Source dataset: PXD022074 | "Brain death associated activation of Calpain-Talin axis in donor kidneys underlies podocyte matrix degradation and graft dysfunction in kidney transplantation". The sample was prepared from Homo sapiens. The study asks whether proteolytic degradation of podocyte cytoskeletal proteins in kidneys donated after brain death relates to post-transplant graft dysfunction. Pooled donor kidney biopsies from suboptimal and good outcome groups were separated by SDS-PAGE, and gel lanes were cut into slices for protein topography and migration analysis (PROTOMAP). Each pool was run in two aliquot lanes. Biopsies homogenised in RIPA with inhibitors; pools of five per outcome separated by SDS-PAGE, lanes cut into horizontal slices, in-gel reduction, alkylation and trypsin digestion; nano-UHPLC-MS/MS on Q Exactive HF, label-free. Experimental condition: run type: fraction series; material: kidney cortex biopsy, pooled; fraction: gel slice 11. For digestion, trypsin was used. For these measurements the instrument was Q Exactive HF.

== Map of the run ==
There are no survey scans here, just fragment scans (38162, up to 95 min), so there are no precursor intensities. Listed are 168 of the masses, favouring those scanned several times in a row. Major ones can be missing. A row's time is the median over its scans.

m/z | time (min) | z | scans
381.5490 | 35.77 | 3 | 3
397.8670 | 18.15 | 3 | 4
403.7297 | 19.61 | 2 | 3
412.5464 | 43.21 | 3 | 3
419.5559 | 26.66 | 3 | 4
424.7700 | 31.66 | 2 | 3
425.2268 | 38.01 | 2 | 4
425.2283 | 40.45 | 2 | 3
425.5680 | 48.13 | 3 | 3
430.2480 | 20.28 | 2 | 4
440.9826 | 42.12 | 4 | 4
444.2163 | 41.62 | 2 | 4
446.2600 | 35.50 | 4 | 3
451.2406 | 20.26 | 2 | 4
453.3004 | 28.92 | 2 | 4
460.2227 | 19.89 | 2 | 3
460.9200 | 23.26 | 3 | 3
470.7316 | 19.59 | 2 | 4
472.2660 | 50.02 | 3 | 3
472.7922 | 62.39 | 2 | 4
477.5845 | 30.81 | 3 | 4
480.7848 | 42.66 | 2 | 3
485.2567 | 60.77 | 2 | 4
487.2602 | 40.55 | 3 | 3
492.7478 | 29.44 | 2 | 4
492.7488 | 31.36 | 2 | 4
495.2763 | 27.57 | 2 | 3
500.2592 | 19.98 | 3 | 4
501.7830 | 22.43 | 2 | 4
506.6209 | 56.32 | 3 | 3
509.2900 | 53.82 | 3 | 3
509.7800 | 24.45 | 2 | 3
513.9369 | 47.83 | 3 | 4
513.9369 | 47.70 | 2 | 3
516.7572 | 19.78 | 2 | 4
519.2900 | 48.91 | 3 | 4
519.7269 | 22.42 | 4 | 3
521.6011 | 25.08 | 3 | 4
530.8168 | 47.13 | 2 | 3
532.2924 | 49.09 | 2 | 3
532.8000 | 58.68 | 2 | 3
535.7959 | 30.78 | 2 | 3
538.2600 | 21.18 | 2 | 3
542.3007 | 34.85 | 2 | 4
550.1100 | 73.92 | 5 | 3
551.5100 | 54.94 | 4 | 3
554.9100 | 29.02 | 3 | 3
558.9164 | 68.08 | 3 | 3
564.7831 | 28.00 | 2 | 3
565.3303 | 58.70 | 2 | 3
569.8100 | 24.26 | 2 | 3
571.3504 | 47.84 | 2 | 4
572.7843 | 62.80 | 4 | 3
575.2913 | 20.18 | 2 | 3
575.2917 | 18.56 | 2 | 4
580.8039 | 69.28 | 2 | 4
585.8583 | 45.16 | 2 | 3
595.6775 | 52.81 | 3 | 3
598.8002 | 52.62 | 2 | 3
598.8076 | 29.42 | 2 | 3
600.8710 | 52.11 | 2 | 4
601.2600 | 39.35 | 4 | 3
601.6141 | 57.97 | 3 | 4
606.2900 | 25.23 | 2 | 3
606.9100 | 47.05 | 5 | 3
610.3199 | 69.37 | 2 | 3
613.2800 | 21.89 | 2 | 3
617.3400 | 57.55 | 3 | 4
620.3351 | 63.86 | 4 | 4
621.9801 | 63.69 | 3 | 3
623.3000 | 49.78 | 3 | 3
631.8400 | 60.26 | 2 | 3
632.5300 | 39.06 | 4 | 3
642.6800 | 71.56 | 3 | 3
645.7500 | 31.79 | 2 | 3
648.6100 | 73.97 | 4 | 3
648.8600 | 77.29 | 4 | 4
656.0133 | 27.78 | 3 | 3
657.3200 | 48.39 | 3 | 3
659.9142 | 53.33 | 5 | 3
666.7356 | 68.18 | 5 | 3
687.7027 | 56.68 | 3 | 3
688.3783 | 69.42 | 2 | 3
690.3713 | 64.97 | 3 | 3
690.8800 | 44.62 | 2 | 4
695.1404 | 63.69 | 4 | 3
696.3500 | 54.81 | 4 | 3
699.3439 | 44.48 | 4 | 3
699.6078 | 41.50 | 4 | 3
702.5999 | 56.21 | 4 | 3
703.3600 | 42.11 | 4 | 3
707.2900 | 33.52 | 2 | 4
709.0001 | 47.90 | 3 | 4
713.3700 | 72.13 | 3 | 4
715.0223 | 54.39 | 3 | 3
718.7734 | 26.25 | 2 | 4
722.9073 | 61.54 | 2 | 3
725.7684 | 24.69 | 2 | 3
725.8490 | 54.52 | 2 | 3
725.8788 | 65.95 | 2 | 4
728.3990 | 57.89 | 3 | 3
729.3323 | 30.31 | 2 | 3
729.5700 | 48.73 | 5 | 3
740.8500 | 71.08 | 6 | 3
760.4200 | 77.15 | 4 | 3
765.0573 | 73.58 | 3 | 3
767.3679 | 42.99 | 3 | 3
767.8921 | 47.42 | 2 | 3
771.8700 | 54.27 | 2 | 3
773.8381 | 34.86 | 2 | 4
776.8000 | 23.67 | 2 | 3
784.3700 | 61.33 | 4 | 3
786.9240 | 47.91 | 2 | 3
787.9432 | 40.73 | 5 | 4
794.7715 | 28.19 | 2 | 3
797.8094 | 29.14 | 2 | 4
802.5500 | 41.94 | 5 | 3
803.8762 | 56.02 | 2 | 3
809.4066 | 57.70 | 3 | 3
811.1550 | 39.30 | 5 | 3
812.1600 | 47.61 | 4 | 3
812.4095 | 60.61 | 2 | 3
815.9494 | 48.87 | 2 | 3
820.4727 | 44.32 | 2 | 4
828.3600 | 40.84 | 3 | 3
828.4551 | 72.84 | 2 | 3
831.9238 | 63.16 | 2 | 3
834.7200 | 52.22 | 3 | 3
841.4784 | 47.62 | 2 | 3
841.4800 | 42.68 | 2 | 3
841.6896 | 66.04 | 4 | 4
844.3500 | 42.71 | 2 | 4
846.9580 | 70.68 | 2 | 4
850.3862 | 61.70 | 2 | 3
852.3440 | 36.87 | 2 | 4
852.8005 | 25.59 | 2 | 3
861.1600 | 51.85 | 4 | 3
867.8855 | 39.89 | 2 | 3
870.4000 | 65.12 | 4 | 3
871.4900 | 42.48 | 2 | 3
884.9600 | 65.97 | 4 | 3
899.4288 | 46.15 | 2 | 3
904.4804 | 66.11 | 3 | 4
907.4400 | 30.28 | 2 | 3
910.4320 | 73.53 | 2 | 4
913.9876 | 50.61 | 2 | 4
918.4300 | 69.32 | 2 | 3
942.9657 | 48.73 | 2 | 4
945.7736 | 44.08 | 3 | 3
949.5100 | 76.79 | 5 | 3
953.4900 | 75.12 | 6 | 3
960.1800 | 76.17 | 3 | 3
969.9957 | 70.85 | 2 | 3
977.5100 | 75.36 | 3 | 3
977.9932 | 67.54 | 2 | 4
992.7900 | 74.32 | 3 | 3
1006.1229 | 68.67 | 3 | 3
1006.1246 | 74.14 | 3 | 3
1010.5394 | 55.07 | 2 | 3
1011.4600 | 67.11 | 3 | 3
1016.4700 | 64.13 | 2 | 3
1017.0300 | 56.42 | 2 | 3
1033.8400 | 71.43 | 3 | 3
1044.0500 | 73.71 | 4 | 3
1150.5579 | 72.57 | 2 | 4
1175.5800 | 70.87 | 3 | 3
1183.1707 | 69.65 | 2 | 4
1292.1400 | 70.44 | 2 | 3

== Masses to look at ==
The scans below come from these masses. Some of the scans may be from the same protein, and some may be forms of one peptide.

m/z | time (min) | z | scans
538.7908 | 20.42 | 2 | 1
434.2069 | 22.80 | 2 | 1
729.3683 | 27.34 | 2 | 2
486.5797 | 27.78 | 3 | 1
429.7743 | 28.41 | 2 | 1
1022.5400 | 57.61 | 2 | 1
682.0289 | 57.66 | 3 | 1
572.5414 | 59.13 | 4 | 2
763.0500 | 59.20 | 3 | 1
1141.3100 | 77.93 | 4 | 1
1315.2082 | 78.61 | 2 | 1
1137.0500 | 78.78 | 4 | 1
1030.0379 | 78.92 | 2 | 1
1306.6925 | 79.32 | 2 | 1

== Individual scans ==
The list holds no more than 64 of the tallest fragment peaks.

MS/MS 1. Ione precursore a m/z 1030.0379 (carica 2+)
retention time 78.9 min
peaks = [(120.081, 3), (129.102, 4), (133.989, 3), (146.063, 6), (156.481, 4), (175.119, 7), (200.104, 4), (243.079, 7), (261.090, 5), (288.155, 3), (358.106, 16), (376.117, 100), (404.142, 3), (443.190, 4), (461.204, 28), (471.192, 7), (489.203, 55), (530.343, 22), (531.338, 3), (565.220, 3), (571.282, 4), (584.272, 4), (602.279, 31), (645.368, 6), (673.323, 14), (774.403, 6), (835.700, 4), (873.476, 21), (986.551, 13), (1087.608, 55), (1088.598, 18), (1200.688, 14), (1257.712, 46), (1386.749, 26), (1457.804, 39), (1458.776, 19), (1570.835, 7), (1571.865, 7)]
Fragment annotation: y1 at 175.12 | y4 at 530.34 | y5 at 645.37 | y6 at 774.40 | y7 at 873.48 | y8 at 986.55 | y9 at 1087.61 | y10 at 1200.69 | y11 at 1257.71 | y12 at 1386.75 | y13 at 1457.80 | b2 at 261.09 | b3 at 376.12 | b4 at 489.20 | b5 at 602.28 | b6 at 673.32 | b2-H2O at 243.08 | b3-H2O at 358.11 | b4-H2O at 471.19 | b5-H2O at 584.27 | a1 at 146.06 | a4 at 461.20
Putative IDs:
* (ac)-MSDILAEGITIVEDINKR, 0.85
From: Syntaxin-binding protein 2 (STXBP2, Q15833)

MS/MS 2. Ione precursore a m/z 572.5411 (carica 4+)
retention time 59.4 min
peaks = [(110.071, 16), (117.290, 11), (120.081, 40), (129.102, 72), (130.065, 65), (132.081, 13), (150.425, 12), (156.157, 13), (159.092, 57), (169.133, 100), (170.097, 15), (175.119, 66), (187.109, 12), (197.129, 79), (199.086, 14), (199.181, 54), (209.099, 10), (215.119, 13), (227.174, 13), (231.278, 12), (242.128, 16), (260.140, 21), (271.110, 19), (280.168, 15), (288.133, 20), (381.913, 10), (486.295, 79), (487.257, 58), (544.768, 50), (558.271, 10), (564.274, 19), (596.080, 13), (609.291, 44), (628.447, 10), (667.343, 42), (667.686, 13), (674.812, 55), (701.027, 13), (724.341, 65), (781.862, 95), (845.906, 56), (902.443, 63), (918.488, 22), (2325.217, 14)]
Fragment annotation: y1 at 175.12 | y4 2+ at 280.17 | y8 2+ at 487.26 | y9 2+ at 544.77 | y10 2+ at 609.29 | y11 2+ at 674.81 | y12 2+ at 724.34 | y13 2+ at 781.86 | y14 2+ at 845.91 | y14 3+ at 564.27 | y15 2+ at 902.44 | y17 3+ at 667.34 | y18 3+ at 701.03 | b2 at 288.13 | a2 at 260.14 | internal PV-CO at 169.13 | internal PV at 197.13 | Imm-W at 159.09
Putative IDs:
* WTPVIKDVMEDAVEDRLDR, 0.99
From: Syntaxin-binding protein 2 (STXBP2, Q15833)

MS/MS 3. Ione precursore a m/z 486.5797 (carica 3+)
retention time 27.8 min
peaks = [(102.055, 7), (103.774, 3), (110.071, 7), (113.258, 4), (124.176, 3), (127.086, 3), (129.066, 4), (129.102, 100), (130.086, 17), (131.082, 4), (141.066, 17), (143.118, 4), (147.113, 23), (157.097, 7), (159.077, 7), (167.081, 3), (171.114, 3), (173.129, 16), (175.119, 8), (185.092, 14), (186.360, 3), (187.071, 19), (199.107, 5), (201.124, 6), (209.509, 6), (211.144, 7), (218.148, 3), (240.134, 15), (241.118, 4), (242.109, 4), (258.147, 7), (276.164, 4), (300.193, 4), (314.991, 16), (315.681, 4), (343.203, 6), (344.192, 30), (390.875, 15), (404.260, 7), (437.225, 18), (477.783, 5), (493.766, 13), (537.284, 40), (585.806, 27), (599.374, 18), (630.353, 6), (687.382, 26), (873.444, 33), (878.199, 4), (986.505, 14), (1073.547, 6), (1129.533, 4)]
Fragment annotation: y1 at 175.12 | y2 at 276.16 | y3 at 404.26 | y5 at 630.35 | y5 2+ at 315.68 | y6 at 687.38 | y6 2+ at 344.19 | y8 at 873.44 | y8 2+ at 437.23 | y9 2+ at 493.77 | y10 at 1073.55 | y10 2+ at 537.28 | y11 2+ at 585.81 | y11 3+ at 390.88 | b2 at 187.07 | y4-H2O 2+ at 258.15 | a2 at 159.08 | internal LG-CO at 143.12 | internal PS-CO at 157.10 | internal PS-H2O at 167.08 | internal LG at 171.11 | internal SL-CO at 173.13 | internal PS at 185.09 | internal TP at 199.11 | internal SL at 201.12 | Imm-E at 102.06
Putative IDs:
* ADTPSLGEGPEKTR, 0.99
From: Syntaxin-binding protein 2 (STXBP2, Q15833)

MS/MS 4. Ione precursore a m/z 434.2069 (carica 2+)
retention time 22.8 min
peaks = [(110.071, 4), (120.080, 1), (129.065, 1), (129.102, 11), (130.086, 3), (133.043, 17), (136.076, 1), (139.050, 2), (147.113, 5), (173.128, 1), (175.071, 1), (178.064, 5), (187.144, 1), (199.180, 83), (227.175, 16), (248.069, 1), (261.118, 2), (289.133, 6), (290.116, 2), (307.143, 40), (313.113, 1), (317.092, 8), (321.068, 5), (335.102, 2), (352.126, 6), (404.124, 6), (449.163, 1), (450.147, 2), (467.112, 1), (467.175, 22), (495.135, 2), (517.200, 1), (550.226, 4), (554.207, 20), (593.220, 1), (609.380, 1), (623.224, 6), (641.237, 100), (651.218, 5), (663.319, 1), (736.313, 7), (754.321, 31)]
Fragment annotation: y1 at 147.11 | y2 at 307.14 | y3 at 467.18 | y4 at 554.21 | y5 at 641.24 | y6 at 754.32 | b2 at 227.18 | y1-H2O at 129.10 | y1-NH3 at 130.09 | y2-H2O at 289.13 | y2-NH3 at 290.12 | y3-H2O at 449.16 | y3-NH3 at 450.15 | y5-H2O at 623.22 | y6-H2O at 736.31 | a2 at 199.18 | internal SS at 175.07 | internal SC(cam) at 248.07 | internal SSC(cam)-H2O at 317.09 | internal C(cam)C(cam) at 321.07 | internal SSC(cam) at 335.10 | internal SSC(cam)C(cam) at 495.14 | Imm-C(cam) at 133.04
Putative IDs:
* ILSSC(cam)C(cam)K, 0.99
From: Syntaxin-binding protein 2 (STXBP2, Q15833)

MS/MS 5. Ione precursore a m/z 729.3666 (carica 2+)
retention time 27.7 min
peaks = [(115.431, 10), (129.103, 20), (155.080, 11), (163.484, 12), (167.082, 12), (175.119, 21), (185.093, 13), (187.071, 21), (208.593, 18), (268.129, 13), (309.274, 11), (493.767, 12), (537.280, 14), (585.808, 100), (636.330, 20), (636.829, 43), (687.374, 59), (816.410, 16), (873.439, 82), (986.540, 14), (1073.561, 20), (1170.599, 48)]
The same neutral mass as scan 3, at another charge and at about the same time. The peaks in common include that scan's b2, y1, y6, y8, y9 2+, y10, y10 2+ and y11 2+.
Fragment annotation: y1 at 175.12 | y6 at 687.37 | y7 at 816.41 | y8 at 873.44 | y9 at 986.54 | y9 2+ at 493.77 | y10 at 1073.56 | y10 2+ at 537.28 | y11 at 1170.60 | y11 2+ at 585.81 | y12 2+ at 636.33 | b2 at 187.07 | internal GP at 155.08 | internal PS-H2O at 167.08 | internal PS at 185.09
Putative IDs:
* ADTPSLGEGPEKTR, 0.99
From: Syntaxin-binding protein 2 (STXBP2, Q15833)

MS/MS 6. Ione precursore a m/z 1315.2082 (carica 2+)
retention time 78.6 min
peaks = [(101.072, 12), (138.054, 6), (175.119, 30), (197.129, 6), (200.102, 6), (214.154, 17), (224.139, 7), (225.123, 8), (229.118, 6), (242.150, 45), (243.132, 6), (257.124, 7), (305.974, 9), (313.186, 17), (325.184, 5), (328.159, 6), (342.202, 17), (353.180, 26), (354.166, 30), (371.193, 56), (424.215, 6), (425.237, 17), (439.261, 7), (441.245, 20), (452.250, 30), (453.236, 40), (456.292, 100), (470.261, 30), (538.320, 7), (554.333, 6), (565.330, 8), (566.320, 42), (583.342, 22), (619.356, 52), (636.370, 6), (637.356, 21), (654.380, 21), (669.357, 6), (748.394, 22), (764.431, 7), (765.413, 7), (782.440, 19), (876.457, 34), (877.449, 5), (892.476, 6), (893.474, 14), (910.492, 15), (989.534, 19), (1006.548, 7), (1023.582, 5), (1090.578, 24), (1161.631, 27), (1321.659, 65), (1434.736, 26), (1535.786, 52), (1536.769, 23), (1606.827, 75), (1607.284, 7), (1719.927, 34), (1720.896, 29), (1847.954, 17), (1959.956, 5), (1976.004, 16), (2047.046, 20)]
Fragment annotation: y1 at 175.12 | y4 at 456.29 | y5 at 619.36 | y6 at 748.39 | y7 at 876.46 | y8 at 989.53 | y9 at 1090.58 | y10 at 1161.63 | y11 at 1321.66 | y12 at 1434.74 | y13 at 1535.79 | y14 at 1606.83 | y15 at 1719.93 | y16 at 1847.95 | y17 at 1976.00 | y18 at 2047.05 | b2 at 242.15 | b3 at 371.19 | b4 at 470.26 | b5 at 583.34 | b6 at 654.38 | b7 at 782.44 | b8 at 910.49 | b9 at 1023.58 | y4-NH3 at 439.26 | b2-H2O at 224.14 | b2-NH3 at 225.12 | b3-H2O at 353.18 | b3-NH3 at 354.17 | b4-H2O at 452.25 | b4-NH3 at 453.24 | b5-H2O at 565.33 | b5-NH3 at 566.32 | b6-H2O at 636.37 | b6-NH3 at 637.36 | b7-H2O at 764.43 | b7-NH3 at 765.41 | b8-H2O at 892.48 | b8-NH3 at 893.47 | b9-NH3 at 1006.55 | a1 at 101.07 | a2 at 214.15 | internal AQ at 200.10 | internal EV at 229.12 | internal LE at 243.13 | internal QQ at 257.12 | internal LAQ at 313.19 | internal AQQ at 328.16 | internal LEV at 342.20 | internal LAQQ at 441.25
Putative IDs:
* QLEVLAQQIATLC(cam)ATLQEYPAIR, 0.99
From: Syntaxin-binding protein 2 (STXBP2, Q15833)

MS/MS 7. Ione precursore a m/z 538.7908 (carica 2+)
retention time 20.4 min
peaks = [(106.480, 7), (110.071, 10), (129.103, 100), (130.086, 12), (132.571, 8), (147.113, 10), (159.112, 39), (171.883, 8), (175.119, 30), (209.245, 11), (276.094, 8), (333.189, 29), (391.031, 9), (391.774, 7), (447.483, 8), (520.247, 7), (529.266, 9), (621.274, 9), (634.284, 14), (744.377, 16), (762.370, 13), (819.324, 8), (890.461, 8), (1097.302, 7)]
Fragment annotation: y1 at 147.11 | y2 at 333.19 | y5 at 634.28 | y6 at 762.37 | y7 at 890.46 | b7 at 744.38 | y1-H2O at 129.10 | y1-NH3 at 130.09 | a2 at 159.11
Putative IDs:
* SVKKDGEWK, 0.99
From: Syntaxin-binding protein 2 (STXBP2, Q15833)

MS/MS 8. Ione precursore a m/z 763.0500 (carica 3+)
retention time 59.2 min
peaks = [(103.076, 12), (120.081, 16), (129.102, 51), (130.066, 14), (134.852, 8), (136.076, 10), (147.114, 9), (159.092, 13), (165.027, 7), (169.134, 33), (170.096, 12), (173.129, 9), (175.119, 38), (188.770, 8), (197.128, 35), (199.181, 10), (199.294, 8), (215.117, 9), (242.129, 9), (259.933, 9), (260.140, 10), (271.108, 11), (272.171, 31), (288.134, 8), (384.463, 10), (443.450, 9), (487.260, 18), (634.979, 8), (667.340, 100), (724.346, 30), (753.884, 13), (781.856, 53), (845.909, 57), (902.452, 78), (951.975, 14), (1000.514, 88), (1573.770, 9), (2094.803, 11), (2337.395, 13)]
Same neutral mass as scan 2, in a different charge state and at about the same time. Recurring here: scan 2's b2, y1, y8 2+, y12 2+, y13 2+, y14 2+ and y17 3+.
Fragment annotation: y1 at 175.12 | y7 at 902.45 | y8 2+ at 487.26 | y12 2+ at 724.35 | y13 2+ at 781.86 | y14 2+ at 845.91 | y16 2+ at 951.98 | y17 2+ at 1000.51 | y17 3+ at 667.34 | b2 at 288.13 | a2 at 260.14 | internal PV-CO at 169.13 | internal PV at 197.13 | Imm-W at 159.09
Putative IDs:
* WTPVIKDVMEDAVEDRLDR, 0.90
From: Syntaxin-binding protein 2 (STXBP2, Q15833)

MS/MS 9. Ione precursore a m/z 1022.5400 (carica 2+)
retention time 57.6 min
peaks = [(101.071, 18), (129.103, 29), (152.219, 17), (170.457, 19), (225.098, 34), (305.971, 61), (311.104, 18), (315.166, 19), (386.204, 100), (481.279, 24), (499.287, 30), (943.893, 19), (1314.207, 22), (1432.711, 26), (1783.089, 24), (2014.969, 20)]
Fragment annotation: y12 at 1432.71 | b3 at 315.17 | b4 at 386.20 | b5 at 499.29 | y1-H2O at 129.10 | b5-H2O at 481.28 | Imm-Q at 101.07
Putative IDs:
* SVQALIKDFQGTPTFTYK, 0.60
From: Syntaxin-binding protein 2 (STXBP2, Q15833), if the peptide is right

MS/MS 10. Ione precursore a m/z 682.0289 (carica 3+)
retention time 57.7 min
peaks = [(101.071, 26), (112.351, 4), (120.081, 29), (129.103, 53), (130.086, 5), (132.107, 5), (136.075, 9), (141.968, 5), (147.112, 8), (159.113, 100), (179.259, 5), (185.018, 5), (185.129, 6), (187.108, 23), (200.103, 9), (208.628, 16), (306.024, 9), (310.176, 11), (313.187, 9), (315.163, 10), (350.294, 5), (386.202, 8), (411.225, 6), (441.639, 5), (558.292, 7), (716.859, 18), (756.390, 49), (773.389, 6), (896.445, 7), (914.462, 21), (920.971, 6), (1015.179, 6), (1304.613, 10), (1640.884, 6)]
Fragment annotation: y1 at 147.11 | y2 at 310.18 | y3 at 411.23 | y4 at 558.29 | y6 at 756.39 | y8 at 914.46 | y11 at 1304.61 | y12 2+ at 716.86 | b2 at 187.11 | b3 at 315.16 | b4 at 386.20 | y1-H2O at 129.10 | y1-NH3 at 130.09 | y8-H2O at 896.45 | y14-H2O at 1640.88 | y16-NH3 2+ at 920.97 | a2 at 159.11 | internal AL at 185.13 | internal QA at 200.10 | internal QAL at 313.19 | Imm-Q at 101.07 | Imm-F at 120.08 | Imm-Y at 136.08
Putative IDs:
* SVQALIKDFQGTPTFTYK, 0.99
From: Syntaxin-binding protein 2 (STXBP2, Q15833)

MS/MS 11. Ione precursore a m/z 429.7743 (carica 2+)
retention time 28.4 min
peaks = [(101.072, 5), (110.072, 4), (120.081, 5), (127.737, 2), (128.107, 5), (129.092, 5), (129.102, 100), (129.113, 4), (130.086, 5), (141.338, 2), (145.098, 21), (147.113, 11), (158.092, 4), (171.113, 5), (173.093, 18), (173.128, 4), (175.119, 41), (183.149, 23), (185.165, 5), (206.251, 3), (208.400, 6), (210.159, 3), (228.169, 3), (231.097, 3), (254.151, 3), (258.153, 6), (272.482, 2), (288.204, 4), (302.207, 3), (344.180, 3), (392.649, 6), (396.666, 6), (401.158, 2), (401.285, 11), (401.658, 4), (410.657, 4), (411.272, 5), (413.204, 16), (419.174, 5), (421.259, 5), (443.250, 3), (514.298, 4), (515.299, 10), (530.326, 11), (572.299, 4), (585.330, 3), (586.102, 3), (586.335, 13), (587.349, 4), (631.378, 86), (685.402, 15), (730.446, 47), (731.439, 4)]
Fragment annotation: y1 at 175.12 | y2 at 288.20 | y3 at 401.29 | y4 at 530.33 | y5 at 631.38 | y6 at 730.45 | b2 at 228.17 | y1-NH3 at 158.09 | b2-H2O at 210.16 | p-NH3 2+ at 421.26 | internal TEL at 344.18 | internal VTEL at 443.25 | Imm-R at 129.11
Putative IDs:
* KVTELLR, 0.99
From: Syntaxin-binding protein 2 (STXBP2, Q15833)

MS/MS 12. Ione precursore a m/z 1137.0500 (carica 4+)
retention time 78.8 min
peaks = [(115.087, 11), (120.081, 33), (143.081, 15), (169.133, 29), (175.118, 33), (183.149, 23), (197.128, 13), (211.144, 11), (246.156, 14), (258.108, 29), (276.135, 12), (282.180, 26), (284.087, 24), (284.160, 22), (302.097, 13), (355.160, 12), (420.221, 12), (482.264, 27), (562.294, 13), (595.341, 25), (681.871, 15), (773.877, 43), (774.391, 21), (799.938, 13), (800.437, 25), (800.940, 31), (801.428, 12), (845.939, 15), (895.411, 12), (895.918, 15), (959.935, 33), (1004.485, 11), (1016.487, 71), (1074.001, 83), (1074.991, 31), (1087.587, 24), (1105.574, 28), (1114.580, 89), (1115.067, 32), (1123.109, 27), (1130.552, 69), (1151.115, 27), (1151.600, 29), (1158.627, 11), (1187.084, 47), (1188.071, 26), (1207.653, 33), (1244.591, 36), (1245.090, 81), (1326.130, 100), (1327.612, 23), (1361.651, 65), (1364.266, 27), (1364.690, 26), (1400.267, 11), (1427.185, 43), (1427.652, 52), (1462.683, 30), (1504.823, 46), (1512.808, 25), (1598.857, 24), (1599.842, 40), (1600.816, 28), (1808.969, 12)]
Fragment annotation: y1 at 175.12 | y2 at 246.16 | y13 2+ at 773.88 | y15 2+ at 895.41 | y16 2+ at 959.94 | y17 2+ at 1016.49 | y18 2+ at 1074.00 | y19 2+ at 1130.55 | y20 2+ at 1187.08 | y21 2+ at 1244.59 | y22 2+ at 1326.13 | y23 2+ at 1361.65 | y24 2+ at 1427.19 | y25 2+ at 1462.68 | b2 at 143.08 | b3 at 258.11 | b4 at 355.16 | b16 2+ at 845.94 | b15-H2O 2+ at 801.43 | a2 at 115.09 | internal PV-CO at 169.13 | internal PL-CO at 183.15 | internal PV at 197.13 | internal PL at 211.14 | internal FQ at 276.14 | internal PVS at 284.16 | Imm-F at 120.08 | y15 2+ isotope at 895.92 | y21 2+ isotope at 1245.09
Putative IDs:
* AADPVSPLLHELTFQAMAYDLLDIEQDTYRYETTGLSEAR with an M+2 precursor, 0.85
From: Syntaxin-binding protein 2 (STXBP2, Q15833)

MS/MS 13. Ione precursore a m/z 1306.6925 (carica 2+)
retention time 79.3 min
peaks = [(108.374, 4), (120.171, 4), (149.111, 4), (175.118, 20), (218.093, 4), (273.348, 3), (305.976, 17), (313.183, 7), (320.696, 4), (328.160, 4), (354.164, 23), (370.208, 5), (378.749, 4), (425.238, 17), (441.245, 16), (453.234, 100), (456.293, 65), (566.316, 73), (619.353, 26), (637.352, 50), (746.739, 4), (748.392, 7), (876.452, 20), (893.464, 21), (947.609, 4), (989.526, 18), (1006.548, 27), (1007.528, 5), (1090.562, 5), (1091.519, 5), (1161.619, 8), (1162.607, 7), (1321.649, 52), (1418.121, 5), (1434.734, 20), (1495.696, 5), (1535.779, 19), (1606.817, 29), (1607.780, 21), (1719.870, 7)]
Compared with scan 6, this peptide measures about 17.03 Da lighter. Shared peaks include scan 6's y5, y6, y7, y10, y11, y12, y13 and y14. Shifted by that mass: scan 6's b3 to 354.16, b4 to 453.23, b5 to 566.32, b6 to 637.35, b8 to 893.46.
Fragment annotation: y1 at 175.12 | y4 at 456.29 | y5 at 619.35 | y6 at 748.39 | y7 at 876.45 | y10 at 1161.62 | y11 at 1321.65 | y12 at 1434.73 | y13 at 1535.78 | y14 at 1606.82 | b3 at 354.16 | b4 at 453.23 | b5 at 566.32 | b6 at 637.35 | b8 at 893.46 | b9 at 1006.55 | a4 at 425.24 | internal LAQ at 313.18 | internal AQQ at 328.16 | internal QQI at 370.21 | internal LAQQ at 441.25
Putative IDs:
* (pyro)-QLEVLAQQIATLC(cam)ATLQEYPAIR, 0.99
From: Syntaxin-binding protein 2 (STXBP2, Q15833)

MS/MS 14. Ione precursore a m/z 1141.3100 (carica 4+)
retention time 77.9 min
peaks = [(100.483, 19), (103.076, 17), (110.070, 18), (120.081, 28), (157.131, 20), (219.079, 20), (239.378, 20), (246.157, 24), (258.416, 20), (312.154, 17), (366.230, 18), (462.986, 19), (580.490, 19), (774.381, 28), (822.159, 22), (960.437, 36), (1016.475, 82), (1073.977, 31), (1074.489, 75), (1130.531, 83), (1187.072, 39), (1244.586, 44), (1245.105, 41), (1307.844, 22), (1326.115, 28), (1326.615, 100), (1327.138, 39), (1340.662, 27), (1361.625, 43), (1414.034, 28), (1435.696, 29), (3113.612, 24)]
Fragment annotation: y2 at 246.16 | y17 2+ at 1016.48 | y19 2+ at 1130.53 | y20 2+ at 1187.07 | y21 2+ at 1244.59 | y22 2+ at 1326.12 | y23 2+ at 1361.63 | internal DPV at 312.15 | Imm-H at 110.07 | Imm-F at 120.08 | y22 2+ isotope at 1326.62
Putative IDs:
* AADPVSPLLHELTFQAM(ox)AYDLLDIEQDTYRYETTGLSEAR with an M+3 precursor, 0.55
From: Syntaxin-binding protein 2 (STXBP2, Q15833), if the peptide is right

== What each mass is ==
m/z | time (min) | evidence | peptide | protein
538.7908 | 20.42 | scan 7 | SVKKDGEWK | STXBP2
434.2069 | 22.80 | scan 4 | ILSSC(cam)C(cam)K | STXBP2
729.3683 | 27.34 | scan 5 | ADTPSLGEGPEKTR | STXBP2
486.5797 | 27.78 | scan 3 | ADTPSLGEGPEKTR | STXBP2
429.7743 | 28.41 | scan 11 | KVTELLR | STXBP2
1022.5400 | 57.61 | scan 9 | SVQALIKDFQGTPTFTYK (uncertain) | STXBP2, if the peptide is right
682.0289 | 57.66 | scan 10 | SVQALIKDFQGTPTFTYK | STXBP2
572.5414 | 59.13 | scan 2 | WTPVIKDVMEDAVEDRLDR | STXBP2
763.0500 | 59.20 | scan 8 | WTPVIKDVMEDAVEDRLDR | STXBP2
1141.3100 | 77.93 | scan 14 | AADPVSPLLHELTFQAM(ox)AYDLLDIEQDTYRYETTGLSEAR with an M+3 precursor (uncertain) | STXBP2, if the peptide is right
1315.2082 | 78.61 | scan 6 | QLEVLAQQIATLC(cam)ATLQEYPAIR | STXBP2
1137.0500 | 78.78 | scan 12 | AADPVSPLLHELTFQAMAYDLLDIEQDTYRYETTGLSEAR with an M+2 precursor | STXBP2
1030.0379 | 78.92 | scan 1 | (ac)-MSDILAEGITIVEDINKR | STXBP2
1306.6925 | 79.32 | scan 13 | (pyro)-QLEVLAQQIATLC(cam)ATLQEYPAIR | STXBP2

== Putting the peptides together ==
- Scans 1, 2, 3, 4, 5, 6, 7, 8, 10, 11, 12 and 13: 9 peptides of Syntaxin-binding protein 2 (STXBP2, Q15833). These scans cover residues 21-29, 40-64, 83-100, 168-190, 214-227, 236-275, 302-308 and 475-493 of its 593 residues. Scans 9 and 14 may belong here too.